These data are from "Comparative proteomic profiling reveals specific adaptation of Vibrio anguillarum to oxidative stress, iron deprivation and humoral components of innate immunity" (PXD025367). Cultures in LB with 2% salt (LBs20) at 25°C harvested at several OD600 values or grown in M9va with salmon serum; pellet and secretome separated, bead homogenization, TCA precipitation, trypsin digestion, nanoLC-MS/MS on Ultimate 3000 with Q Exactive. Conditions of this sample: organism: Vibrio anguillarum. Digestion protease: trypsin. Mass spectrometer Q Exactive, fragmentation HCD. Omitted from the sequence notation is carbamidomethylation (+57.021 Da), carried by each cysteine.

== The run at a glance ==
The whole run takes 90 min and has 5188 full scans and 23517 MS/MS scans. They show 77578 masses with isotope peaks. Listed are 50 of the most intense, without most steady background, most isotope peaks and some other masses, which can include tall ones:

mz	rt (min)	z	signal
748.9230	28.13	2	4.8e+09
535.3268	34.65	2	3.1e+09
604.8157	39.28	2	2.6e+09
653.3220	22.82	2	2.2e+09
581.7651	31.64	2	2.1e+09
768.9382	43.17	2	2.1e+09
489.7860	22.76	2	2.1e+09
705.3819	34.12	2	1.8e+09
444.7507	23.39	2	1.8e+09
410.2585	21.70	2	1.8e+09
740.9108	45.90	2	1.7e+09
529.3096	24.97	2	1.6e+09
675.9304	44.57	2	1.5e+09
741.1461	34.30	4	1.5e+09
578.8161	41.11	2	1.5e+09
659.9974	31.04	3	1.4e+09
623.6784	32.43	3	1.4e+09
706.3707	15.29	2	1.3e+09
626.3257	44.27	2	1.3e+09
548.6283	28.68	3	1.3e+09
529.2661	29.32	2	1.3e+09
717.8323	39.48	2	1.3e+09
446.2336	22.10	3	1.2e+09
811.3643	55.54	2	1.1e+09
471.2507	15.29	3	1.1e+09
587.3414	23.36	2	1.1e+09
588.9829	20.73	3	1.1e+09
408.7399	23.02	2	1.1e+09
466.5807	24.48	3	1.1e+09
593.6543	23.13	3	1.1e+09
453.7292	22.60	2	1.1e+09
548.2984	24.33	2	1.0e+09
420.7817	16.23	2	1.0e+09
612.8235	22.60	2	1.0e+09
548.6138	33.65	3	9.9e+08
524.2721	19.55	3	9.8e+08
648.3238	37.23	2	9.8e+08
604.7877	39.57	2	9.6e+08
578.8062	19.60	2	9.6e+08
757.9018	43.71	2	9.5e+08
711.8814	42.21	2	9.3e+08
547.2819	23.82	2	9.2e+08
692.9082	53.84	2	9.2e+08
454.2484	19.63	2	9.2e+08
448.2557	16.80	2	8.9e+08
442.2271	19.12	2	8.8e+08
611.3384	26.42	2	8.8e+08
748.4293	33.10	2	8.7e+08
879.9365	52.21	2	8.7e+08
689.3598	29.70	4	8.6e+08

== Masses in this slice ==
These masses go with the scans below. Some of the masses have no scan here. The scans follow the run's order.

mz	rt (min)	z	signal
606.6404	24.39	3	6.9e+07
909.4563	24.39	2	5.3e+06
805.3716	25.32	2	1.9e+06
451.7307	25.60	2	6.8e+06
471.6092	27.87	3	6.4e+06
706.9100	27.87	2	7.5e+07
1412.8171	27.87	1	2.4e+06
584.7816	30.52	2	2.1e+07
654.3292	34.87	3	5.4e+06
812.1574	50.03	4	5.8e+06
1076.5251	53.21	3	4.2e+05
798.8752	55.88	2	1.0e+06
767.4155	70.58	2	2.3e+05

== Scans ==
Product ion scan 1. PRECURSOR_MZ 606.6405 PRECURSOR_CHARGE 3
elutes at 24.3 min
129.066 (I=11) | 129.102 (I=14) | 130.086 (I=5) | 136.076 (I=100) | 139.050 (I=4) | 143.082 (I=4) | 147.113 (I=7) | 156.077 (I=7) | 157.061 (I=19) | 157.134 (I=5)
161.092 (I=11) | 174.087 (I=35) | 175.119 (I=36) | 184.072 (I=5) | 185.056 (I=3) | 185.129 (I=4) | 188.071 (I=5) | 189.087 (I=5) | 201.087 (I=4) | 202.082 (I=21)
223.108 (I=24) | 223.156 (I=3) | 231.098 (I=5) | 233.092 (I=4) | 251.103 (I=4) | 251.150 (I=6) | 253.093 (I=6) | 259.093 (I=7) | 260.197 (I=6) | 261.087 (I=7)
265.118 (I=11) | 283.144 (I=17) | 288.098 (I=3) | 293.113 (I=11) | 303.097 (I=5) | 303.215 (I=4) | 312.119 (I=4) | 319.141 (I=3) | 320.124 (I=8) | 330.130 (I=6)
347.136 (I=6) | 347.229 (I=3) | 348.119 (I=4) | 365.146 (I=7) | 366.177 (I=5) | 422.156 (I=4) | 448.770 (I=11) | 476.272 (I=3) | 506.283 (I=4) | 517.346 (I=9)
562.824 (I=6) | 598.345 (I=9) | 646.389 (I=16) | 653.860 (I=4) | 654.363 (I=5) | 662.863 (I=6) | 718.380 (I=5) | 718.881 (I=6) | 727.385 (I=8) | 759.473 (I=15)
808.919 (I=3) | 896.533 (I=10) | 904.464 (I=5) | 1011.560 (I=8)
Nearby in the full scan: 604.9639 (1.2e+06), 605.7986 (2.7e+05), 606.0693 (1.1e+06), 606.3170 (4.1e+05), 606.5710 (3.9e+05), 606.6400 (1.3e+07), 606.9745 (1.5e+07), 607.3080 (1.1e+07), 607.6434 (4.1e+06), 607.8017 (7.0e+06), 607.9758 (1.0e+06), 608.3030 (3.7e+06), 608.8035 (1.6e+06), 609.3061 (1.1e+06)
Putative peptide: NSYEEALDHLETLKR (prob. 60%) or NSYEEAIDHLETLKR (prob. 40%)
The I/L forms fit the peaks equally well.
Labelled peaks, assuming the first:
m/z 136.076: imm Y
m/z 157.134: internal-AL-CO
m/z 174.087: a2
m/z 175.119: y1
m/z 184.072: b2-H2O
m/z 185.056: b2-NH3
m/z 185.129: internal-AL
m/z 201.087: internal-EA
m/z 202.082: b2
m/z 223.108: internal-SY-CO
m/z 223.156: internal-HL-CO
m/z 231.098: internal-ET
m/z 233.092: internal-SY-H2O
m/z 251.103: internal-SY
m/z 251.150: internal-HL
m/z 253.093: internal-DH
m/z 259.093: internal-EE
m/z 265.118: internal-YE-CO
m/z 293.113: internal-YE
m/z 303.215: y2
m/z 312.119: internal-EEA-H2O
m/z 330.130: internal-EEA
m/z 347.136: b3-H2O
m/z 348.119: b3-NH3
m/z 365.146: b3
m/z 366.177: internal-LDH
m/z 422.156: internal-YEE
m/z 448.770: y7²⁺
m/z 506.283: y8²⁺
m/z 517.346: y4
m/z 562.824: y9²⁺
m/z 598.345: y10²⁺
m/z 646.389: y5
m/z 653.860: y11-H2O²⁺
m/z 654.363: y11-H2O²⁺ 13C
m/z 662.863: y11²⁺
m/z 718.380: y12-H2O²⁺
m/z 718.881: y12-H2O²⁺ 13C
m/z 727.385: y12²⁺
m/z 759.473: y6
m/z 808.919: y13²⁺
m/z 896.533: y7
m/z 1011.560: y8

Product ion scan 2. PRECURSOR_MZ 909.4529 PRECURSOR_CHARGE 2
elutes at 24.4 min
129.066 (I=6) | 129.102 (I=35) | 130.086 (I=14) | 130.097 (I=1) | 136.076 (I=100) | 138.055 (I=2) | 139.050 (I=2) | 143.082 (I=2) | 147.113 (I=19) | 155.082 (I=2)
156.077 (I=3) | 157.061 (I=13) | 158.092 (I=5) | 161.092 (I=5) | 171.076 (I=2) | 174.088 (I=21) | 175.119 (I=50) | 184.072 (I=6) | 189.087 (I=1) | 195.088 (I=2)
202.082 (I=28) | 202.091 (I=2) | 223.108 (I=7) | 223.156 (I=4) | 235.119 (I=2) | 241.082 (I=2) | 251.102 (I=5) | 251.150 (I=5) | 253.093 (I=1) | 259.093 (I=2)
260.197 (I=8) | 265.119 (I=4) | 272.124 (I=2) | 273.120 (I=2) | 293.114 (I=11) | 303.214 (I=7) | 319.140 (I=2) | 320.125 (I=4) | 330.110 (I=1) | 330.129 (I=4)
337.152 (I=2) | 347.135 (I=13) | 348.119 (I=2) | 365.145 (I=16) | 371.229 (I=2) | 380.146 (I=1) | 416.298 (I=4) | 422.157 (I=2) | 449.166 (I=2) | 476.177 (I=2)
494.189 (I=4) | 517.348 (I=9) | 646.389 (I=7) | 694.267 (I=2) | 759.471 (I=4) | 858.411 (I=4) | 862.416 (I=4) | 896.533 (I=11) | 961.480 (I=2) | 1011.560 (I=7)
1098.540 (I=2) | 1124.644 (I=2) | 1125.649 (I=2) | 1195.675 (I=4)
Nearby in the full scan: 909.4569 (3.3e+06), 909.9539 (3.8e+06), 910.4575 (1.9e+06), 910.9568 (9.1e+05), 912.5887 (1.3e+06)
Putative peptide: NSYEEALDHLETLKR (prob. 60%) or NSYEEAIDHLETLKR (prob. 40%)
The I/L forms fit the peaks equally well.
Labelled peaks, assuming the first:
m/z 136.076: imm Y
m/z 158.092: y1-NH3
m/z 174.088: a2
m/z 175.119: y1
m/z 184.072: b2-H2O
m/z 202.082: b2
m/z 223.108: internal-SY-CO
m/z 223.156: internal-HL-CO
m/z 241.082: internal-EE-H2O
m/z 251.102: internal-SY
m/z 251.150: internal-HL
m/z 253.093: internal-DH
m/z 259.093: internal-EE
m/z 265.119: internal-YE-CO
m/z 293.114: internal-YE
m/z 303.214: y2
m/z 330.129: internal-EEA
m/z 337.152: a3
m/z 347.135: b3-H2O
m/z 348.119: b3-NH3
m/z 365.145: b3
m/z 380.146: internal-SYE
m/z 416.298: y3
m/z 422.157: internal-YEE
m/z 476.177: b4-H2O
m/z 494.189: b4
m/z 517.348: y4
m/z 646.389: y5
m/z 694.267: b6
m/z 759.471: y6
m/z 896.533: y7
m/z 1011.560: y8
m/z 1124.644: y9
m/z 1125.649: y9 13C
m/z 1195.675: y10

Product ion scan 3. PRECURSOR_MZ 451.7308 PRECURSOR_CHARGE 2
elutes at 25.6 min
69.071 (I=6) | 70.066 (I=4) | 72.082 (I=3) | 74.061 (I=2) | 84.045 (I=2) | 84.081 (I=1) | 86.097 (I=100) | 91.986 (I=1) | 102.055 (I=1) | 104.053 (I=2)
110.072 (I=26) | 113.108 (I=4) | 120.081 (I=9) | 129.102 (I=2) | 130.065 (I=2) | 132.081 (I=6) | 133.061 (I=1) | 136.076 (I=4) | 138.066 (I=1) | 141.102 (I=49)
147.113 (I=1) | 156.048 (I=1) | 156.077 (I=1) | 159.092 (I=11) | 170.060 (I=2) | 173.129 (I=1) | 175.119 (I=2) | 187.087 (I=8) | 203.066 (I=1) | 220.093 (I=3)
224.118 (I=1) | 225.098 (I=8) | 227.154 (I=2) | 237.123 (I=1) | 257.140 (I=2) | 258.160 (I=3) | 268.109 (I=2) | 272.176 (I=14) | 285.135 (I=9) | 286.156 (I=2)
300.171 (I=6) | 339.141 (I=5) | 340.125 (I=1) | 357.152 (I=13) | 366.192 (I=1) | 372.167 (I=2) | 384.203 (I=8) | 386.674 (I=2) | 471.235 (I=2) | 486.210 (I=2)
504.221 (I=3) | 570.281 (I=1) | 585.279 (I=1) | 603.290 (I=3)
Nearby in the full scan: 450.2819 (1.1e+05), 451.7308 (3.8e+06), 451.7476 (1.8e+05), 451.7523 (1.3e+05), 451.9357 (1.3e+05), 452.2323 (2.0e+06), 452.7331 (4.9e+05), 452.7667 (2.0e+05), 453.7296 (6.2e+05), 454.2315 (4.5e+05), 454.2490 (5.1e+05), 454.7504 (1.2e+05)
Putative peptide: IWVFHSN (prob. 80%)
Labelled peaks:
m/z 72.082: imm V
m/z 86.097: imm L/I
m/z 110.072: imm H
m/z 120.081: imm F
m/z 133.061: y1
m/z 159.092: imm W
m/z 203.066: y2-NH3
m/z 220.093: y2
m/z 225.098: internal-HS
m/z 257.140: internal-FH-CO
m/z 258.160: internal-WV-CO
m/z 272.176: a2
m/z 285.135: internal-FH
m/z 286.156: internal-WV
m/z 300.171: b2
m/z 339.141: y3-H2O
m/z 340.125: y3-NH3
m/z 357.152: y3
m/z 372.167: internal-FHS
m/z 384.203: internal-VFH
m/z 386.674: y6-NH3²⁺
m/z 471.235: internal-VFHS
m/z 486.210: y4-H2O
m/z 504.221: y4
m/z 570.281: internal-WVFH
m/z 585.279: y5-H2O
m/z 603.290: y5

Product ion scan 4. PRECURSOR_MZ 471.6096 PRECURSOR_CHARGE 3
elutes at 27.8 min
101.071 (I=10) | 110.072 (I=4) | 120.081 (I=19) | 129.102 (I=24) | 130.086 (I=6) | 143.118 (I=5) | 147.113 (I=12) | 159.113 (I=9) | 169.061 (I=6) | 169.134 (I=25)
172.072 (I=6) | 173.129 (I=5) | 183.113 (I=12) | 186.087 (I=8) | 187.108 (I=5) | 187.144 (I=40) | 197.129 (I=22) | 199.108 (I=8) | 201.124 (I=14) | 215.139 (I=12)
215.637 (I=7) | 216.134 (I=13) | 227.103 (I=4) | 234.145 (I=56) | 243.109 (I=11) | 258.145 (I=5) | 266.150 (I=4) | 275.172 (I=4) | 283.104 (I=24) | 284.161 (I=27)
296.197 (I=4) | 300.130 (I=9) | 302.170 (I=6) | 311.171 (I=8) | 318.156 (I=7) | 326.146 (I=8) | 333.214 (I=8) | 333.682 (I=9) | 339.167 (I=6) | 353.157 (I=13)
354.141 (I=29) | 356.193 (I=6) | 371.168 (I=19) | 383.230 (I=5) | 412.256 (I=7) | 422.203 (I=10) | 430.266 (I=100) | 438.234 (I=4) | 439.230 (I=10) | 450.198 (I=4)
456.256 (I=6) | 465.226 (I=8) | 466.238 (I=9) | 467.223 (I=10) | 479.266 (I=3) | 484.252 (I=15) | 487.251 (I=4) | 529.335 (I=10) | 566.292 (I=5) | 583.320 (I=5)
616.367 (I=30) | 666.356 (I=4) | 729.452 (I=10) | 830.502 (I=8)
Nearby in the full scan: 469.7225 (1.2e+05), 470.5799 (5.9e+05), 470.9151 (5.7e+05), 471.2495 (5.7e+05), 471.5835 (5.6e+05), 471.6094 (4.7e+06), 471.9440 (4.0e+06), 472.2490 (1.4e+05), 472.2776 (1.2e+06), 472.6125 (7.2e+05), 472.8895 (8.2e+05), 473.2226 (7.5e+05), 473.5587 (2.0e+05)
Putative peptide: QGNALVTLSVPVSK (prob. 99%)
Labelled peaks:
m/z 101.071: a1
m/z 129.102: y1-H2O
m/z 130.086: y1-NH3
m/z 147.113: y1
m/z 159.113: internal-SV-CO
m/z 169.061: b2-NH3
m/z 169.134: internal-VP-CO
m/z 172.072: internal-GN
m/z 173.129: internal-VT-CO
m/z 183.113: internal-VT-H2O
m/z 186.087: b2
m/z 187.108: internal-SV
m/z 187.144: internal-TL-CO
m/z 197.129: internal-VP
m/z 201.124: internal-VT
m/z 215.139: internal-TL
m/z 215.637: y4²⁺
m/z 216.134: y2-H2O
m/z 234.145: y2
m/z 243.109: internal-GNA
m/z 266.150: internal-SVP-H2O
m/z 283.104: b3-NH3
m/z 284.161: internal-SVP
m/z 296.197: internal-VPV
m/z 300.130: b3
m/z 302.170: internal-TLS
m/z 333.214: y3
m/z 353.157: b4-H2O
m/z 354.141: b4-NH3
m/z 356.193: internal-GNAL
m/z 371.168: b4
m/z 383.230: internal-SVPV
m/z 412.256: y4-H2O
m/z 430.266: y4
m/z 456.256: a5
m/z 466.238: b5-H2O
m/z 467.223: b5-NH3
m/z 484.252: b5
m/z 529.335: y5
m/z 566.292: b6-NH3
m/z 583.320: b6
m/z 616.367: y6
m/z 666.356: b7-H2O
m/z 729.452: y7
m/z 830.502: y8

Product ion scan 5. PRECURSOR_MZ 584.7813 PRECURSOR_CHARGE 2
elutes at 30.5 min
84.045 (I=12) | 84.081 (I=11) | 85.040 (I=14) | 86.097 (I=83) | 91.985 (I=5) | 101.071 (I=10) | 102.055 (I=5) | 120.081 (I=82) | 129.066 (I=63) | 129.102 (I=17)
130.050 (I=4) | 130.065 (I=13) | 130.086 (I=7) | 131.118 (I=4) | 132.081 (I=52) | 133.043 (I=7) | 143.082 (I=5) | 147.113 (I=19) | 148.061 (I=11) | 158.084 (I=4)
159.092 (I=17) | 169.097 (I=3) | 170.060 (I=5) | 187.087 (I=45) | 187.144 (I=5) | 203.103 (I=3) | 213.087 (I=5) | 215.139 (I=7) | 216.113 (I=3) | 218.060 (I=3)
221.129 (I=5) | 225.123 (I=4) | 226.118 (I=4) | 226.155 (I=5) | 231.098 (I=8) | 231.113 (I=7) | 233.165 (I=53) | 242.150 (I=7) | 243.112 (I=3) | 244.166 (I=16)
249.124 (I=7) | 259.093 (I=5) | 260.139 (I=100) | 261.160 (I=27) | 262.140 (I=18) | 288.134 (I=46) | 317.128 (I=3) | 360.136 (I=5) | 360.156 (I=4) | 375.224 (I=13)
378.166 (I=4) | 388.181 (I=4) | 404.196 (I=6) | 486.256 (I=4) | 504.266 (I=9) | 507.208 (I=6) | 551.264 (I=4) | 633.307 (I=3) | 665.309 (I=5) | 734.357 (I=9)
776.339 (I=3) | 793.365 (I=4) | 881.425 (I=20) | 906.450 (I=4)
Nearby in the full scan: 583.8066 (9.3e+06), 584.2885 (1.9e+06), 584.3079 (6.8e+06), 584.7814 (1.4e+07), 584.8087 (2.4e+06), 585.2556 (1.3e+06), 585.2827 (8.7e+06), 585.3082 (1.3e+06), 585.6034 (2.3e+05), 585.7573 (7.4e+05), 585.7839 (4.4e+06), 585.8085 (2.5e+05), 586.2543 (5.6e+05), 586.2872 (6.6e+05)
Putative peptide: TWFTEQ[+0.9840]LDK (prob. 99%)
Labelled peaks:
m/z 84.045: imm E-H2O
m/z 84.081: imm K-NH3
m/z 86.097: imm L/I
m/z 102.055: imm E
m/z 120.081: imm F
m/z 129.102: y1-H2O
m/z 130.086: y1-NH3
m/z 147.113: y1
m/z 159.092: imm W
m/z 203.103: internal-TE-CO
m/z 213.087: internal-TE-H2O
m/z 221.129: internal-FT-CO
m/z 231.098: internal-TE
m/z 231.113: internal-FT-H2O
m/z 249.124: internal-FT
m/z 259.093: internal-EQ[+0.9840]
m/z 260.139: a2
m/z 262.140: y2
m/z 288.134: b2
m/z 360.156: internal-FTE-H2O
m/z 375.224: y3
m/z 378.166: internal-FTE
m/z 486.256: y4-H2O
m/z 504.266: y4
m/z 507.208: internal-FTEQ[+0.9840]
m/z 633.307: y5
m/z 734.357: y6
m/z 881.425: y7

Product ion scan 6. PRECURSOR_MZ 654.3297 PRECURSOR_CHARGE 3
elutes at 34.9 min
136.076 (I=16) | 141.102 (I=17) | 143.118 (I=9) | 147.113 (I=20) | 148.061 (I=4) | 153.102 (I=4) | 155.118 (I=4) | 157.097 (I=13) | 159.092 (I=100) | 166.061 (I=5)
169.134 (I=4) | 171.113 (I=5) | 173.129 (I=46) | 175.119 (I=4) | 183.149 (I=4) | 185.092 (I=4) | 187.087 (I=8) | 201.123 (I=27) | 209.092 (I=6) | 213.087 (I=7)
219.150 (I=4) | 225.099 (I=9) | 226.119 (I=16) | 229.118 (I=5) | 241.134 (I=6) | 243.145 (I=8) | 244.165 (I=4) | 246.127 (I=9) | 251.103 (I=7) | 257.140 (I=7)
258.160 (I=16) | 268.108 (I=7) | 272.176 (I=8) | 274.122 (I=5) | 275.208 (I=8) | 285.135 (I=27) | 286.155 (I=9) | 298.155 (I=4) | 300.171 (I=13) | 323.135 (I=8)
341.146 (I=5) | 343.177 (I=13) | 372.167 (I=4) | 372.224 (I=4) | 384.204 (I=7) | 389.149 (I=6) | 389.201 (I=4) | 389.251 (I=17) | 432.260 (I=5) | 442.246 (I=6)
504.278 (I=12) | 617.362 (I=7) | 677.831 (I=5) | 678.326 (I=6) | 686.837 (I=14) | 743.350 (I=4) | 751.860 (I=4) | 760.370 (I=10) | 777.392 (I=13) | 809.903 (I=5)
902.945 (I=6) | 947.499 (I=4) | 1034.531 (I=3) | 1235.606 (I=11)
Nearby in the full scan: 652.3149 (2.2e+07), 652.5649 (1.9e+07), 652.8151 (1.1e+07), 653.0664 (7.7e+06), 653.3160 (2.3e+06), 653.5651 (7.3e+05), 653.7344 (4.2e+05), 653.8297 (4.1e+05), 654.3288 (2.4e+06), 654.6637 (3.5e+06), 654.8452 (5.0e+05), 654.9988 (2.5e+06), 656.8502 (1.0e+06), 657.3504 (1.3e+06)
Putative peptide: [+43.0058]-IWVFHSNSGLCLDNKK (prob. 90%)
Labelled peaks:
m/z 143.118: internal-GL-CO
m/z 147.113: y1
m/z 157.097: b1
m/z 159.092: imm W
m/z 171.113: internal-GL
m/z 201.123: internal-LD-CO
m/z 225.099: internal-HS
m/z 229.118: internal-LD
m/z 243.145: internal-NK
m/z 246.127: internal-LC-CO
m/z 257.140: internal-FH-CO
m/z 258.160: internal-WV-CO
m/z 274.122: internal-LC
m/z 275.208: y2
m/z 285.135: internal-FH
m/z 286.155: internal-WV
m/z 343.177: b2
m/z 372.167: internal-FHS
m/z 372.224: y3-NH3
m/z 384.204: internal-VFH
m/z 389.149: internal-CLD
m/z 389.201: y6²⁺
m/z 389.251: y3
m/z 442.246: b3
m/z 504.278: y4
m/z 617.362: y5
m/z 677.831: y12-H2O²⁺
m/z 678.326: y12-NH3²⁺
m/z 686.837: y12²⁺
m/z 751.860: y13-NH3²⁺
m/z 760.370: y13²⁺
m/z 777.392: y6
m/z 809.903: y14²⁺
m/z 902.945: y15²⁺
m/z 947.499: y8
m/z 1034.531: y9
m/z 1235.606: y11

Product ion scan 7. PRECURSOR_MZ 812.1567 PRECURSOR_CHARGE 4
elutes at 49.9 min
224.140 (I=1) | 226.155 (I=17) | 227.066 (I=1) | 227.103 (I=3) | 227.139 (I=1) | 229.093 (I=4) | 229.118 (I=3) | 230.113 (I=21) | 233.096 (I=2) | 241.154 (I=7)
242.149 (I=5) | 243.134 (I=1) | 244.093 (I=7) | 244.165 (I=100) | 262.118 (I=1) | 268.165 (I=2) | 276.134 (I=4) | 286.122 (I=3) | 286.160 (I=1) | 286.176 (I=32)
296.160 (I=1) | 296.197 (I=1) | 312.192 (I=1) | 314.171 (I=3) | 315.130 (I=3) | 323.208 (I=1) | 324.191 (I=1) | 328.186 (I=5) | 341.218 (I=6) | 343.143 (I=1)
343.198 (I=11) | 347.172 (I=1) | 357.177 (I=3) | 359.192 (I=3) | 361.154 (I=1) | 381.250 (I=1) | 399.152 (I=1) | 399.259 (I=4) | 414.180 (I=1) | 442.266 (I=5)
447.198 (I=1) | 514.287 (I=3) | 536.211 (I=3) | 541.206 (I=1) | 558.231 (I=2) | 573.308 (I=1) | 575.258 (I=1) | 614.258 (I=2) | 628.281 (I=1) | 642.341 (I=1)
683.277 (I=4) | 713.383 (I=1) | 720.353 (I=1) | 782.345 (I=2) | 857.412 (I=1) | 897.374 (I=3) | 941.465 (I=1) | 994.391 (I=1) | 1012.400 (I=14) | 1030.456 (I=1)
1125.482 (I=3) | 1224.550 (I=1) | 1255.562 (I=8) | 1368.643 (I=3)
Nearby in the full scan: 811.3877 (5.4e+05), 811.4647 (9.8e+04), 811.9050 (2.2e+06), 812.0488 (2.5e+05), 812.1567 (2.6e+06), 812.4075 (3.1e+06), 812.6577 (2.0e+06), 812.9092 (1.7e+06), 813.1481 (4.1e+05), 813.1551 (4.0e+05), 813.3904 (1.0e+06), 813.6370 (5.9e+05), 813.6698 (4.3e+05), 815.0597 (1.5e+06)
Putative peptide: SVVLDQANNFQAM[+15.9949]TQLVIPEGDHFVDDPK picked at isotope +2 (prob. 85%)
Labelled peaks:
m/z 226.155: y2-H2O
m/z 227.103: internal-PE
m/z 227.139: y2-NH3
m/z 229.093: internal-NN
m/z 229.118: internal-LD
m/z 230.113: internal-TQ
m/z 242.149: internal-QL
m/z 244.093: internal-DQ
m/z 244.165: y2
m/z 262.118: internal-NF
m/z 268.165: b3-H2O
m/z 276.134: internal-FQ
m/z 286.176: b3
m/z 315.130: internal-DQA
m/z 328.186: internal-VLD
m/z 341.218: internal-QLV
m/z 343.198: internal-TQL
m/z 347.172: internal-FQA
m/z 357.177: internal-LDQ
m/z 359.192: y3
m/z 381.250: b4-H2O
m/z 399.152: internal-PEGD
m/z 399.259: b4
m/z 442.266: internal-TQLV
m/z 447.198: internal-ANNF
m/z 514.287: b5
m/z 536.211: internal-PEGDH
m/z 628.281: y11²⁺
m/z 642.341: b6
m/z 683.277: internal-PEGDHF
m/z 713.383: b7
m/z 720.353: y6
m/z 857.412: y7
m/z 941.465: b9
m/z 1255.562: y11
m/z 1368.643: y12

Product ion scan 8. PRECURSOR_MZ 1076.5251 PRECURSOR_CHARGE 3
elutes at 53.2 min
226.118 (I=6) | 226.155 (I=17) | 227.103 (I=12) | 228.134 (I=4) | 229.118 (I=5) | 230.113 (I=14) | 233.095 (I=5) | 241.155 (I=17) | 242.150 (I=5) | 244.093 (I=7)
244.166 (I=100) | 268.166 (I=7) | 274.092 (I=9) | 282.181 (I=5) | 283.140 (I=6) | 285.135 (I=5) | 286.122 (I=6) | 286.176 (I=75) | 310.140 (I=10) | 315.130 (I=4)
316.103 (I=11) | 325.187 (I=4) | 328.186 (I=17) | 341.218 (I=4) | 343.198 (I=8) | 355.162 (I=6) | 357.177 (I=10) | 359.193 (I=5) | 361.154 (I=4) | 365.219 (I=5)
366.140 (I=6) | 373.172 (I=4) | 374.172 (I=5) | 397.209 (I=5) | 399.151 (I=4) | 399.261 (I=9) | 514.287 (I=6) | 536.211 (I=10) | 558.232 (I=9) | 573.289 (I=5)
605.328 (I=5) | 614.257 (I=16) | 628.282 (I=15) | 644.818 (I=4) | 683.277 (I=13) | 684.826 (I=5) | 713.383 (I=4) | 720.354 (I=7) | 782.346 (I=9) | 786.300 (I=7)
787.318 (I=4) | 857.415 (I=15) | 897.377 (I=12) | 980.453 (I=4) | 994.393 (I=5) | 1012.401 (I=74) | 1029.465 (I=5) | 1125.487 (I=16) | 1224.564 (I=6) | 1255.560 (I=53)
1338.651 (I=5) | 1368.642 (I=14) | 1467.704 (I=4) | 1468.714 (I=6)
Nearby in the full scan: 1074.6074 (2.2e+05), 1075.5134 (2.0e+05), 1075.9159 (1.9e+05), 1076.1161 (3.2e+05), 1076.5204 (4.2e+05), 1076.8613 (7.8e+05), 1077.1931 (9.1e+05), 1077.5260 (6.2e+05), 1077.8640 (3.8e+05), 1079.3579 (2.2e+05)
Putative peptide: SVVLDQANNFQAMTQLVIPEGDHFVDDPK (prob. 90%)
Labelled peaks:
m/z 226.155: y2-H2O
m/z 227.103: internal-PE
m/z 229.118: internal-LD
m/z 230.113: internal-TQ
m/z 233.095: internal-MT
m/z 242.150: internal-QL
m/z 244.093: internal-DQ
m/z 244.166: y2
m/z 268.166: b3-H2O
m/z 285.135: internal-HF
m/z 286.176: b3
m/z 315.130: internal-DQA
m/z 325.187: internal-TQL-H2O
m/z 328.186: internal-VLD
m/z 341.218: internal-QLV
m/z 343.198: internal-TQL
m/z 357.177: internal-LDQ
m/z 359.193: y3
m/z 361.154: internal-MTQ
m/z 397.209: internal-IPEG
m/z 399.151: internal-PEGD
m/z 399.261: b4
m/z 514.287: b5
m/z 536.211: internal-PEGDH
m/z 573.289: y5
m/z 628.282: y11²⁺
m/z 683.277: internal-PEGDHF
m/z 684.826: y12²⁺
m/z 713.383: b7
m/z 720.354: y6
m/z 857.415: y7
m/z 1029.465: y9
m/z 1255.560: y11
m/z 1368.642: y12
m/z 1467.704: y13
m/z 1468.714: y13 13C

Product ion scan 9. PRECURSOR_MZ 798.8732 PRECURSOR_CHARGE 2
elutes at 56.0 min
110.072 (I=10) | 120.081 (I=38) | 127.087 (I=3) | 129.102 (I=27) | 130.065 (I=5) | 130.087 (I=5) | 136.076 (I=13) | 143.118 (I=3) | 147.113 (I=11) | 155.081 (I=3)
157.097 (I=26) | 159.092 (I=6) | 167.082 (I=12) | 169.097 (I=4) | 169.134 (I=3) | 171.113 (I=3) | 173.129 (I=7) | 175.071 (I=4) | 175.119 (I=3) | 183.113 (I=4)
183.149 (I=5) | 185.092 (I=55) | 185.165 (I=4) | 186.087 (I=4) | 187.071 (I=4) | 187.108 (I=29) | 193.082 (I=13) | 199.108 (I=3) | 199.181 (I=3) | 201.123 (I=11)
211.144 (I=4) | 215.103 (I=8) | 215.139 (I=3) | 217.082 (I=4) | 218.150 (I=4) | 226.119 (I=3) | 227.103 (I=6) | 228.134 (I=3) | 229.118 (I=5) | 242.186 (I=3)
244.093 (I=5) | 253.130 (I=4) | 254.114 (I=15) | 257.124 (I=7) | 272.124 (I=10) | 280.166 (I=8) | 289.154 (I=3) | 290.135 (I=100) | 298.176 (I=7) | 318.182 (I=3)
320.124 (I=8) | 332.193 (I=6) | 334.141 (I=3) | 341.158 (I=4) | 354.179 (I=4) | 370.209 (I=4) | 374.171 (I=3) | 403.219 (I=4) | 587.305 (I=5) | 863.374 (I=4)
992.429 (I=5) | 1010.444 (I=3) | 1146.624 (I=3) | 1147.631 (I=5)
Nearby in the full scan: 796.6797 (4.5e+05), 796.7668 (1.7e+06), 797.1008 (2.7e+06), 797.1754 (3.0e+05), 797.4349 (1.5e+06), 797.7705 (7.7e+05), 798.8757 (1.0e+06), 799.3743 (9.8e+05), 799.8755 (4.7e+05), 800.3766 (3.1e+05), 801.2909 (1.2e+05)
Putative peptide: LGGGGGMGEFFPSLPSS (prob. 90%)
Labelled peaks:
m/z 120.081: imm F
m/z 143.118: a2
m/z 171.113: b2
m/z 175.071: y2-H2O
m/z 193.082: y2
m/z 228.134: b3
m/z 272.124: y3-H2O
m/z 280.166: internal-PSL-H2O
m/z 290.135: y3
m/z 298.176: internal-PSL
m/z 334.141: internal-GEF
m/z 403.219: y4
m/z 587.305: y6
m/z 863.374: b10
m/z 992.429: b11-H2O
m/z 1010.444: b11

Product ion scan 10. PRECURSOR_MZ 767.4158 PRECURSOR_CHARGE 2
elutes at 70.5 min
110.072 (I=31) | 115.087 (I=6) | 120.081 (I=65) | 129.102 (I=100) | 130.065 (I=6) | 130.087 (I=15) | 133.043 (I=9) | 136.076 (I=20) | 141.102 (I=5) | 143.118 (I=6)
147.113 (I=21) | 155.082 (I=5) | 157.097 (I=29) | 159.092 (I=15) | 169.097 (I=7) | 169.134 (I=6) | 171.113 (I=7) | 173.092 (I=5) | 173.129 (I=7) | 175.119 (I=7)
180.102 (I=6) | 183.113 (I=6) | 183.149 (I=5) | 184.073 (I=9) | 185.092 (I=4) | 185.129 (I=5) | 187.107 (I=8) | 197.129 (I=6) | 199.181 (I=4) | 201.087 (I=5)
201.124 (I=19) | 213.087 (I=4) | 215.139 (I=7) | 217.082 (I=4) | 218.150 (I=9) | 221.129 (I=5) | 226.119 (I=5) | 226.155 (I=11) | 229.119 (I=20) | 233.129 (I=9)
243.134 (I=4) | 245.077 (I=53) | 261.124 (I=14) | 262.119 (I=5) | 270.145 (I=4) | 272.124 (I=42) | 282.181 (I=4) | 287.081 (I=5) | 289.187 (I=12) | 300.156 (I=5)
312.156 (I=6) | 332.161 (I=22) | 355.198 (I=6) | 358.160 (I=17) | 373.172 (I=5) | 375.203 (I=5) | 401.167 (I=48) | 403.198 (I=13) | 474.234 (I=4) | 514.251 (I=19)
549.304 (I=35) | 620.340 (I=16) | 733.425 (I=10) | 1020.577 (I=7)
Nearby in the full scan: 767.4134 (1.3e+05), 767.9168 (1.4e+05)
Putative peptide: [+43.0058]-IDELSSLIAPYAAK (prob. 90%)
Labelled peaks:
m/z 129.102: a1
m/z 130.087: y1-NH3
m/z 136.076: imm Y
m/z 141.102: internal-AP-CO
m/z 147.113: y1
m/z 157.097: b1
m/z 169.097: internal-AP
m/z 185.129: internal-IA
m/z 201.124: y2-NH3
m/z 215.139: internal-EL-CO
m/z 217.082: internal-DE-CO
m/z 218.150: y2
m/z 233.129: internal-PY-CO
m/z 243.134: internal-EL
m/z 245.077: internal-DE
m/z 261.124: internal-PY
m/z 272.124: b2
m/z 282.181: internal-IAP
m/z 289.187: y3
m/z 332.161: internal-APY
m/z 358.160: internal-DEL
m/z 373.172: a3
m/z 401.167: b3
m/z 403.198: internal-APYA
m/z 514.251: b4
m/z 549.304: y5
m/z 620.340: y6
m/z 733.425: y7
m/z 1020.577: y10

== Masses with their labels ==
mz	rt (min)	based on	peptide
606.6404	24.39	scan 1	NSYEEALDHLETLKR (I or L uncertain)
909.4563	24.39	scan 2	NSYEEALDHLETLKR (I or L uncertain)
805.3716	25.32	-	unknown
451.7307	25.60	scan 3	IWVFHSN (uncertain)
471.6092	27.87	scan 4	QGNALVTLSVPVSK
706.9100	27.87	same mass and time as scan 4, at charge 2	QGNALVTLSVPVSK
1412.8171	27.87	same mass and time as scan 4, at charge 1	QGNALVTLSVPVSK
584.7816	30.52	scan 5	TWFTEQ[+0.9840]LDK
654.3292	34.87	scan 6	[+43.0058]-IWVFHSNSGLCLDNKK
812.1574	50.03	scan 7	SVVLDQANNFQAM[+15.9949]TQLVIPEGDHFVDDPK picked at isotope +2
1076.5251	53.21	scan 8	SVVLDQANNFQAMTQLVIPEGDHFVDDPK
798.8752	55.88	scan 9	LGGGGGMGEFFPSLPSS
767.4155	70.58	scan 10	[+43.0058]-IDELSSLIAPYAAK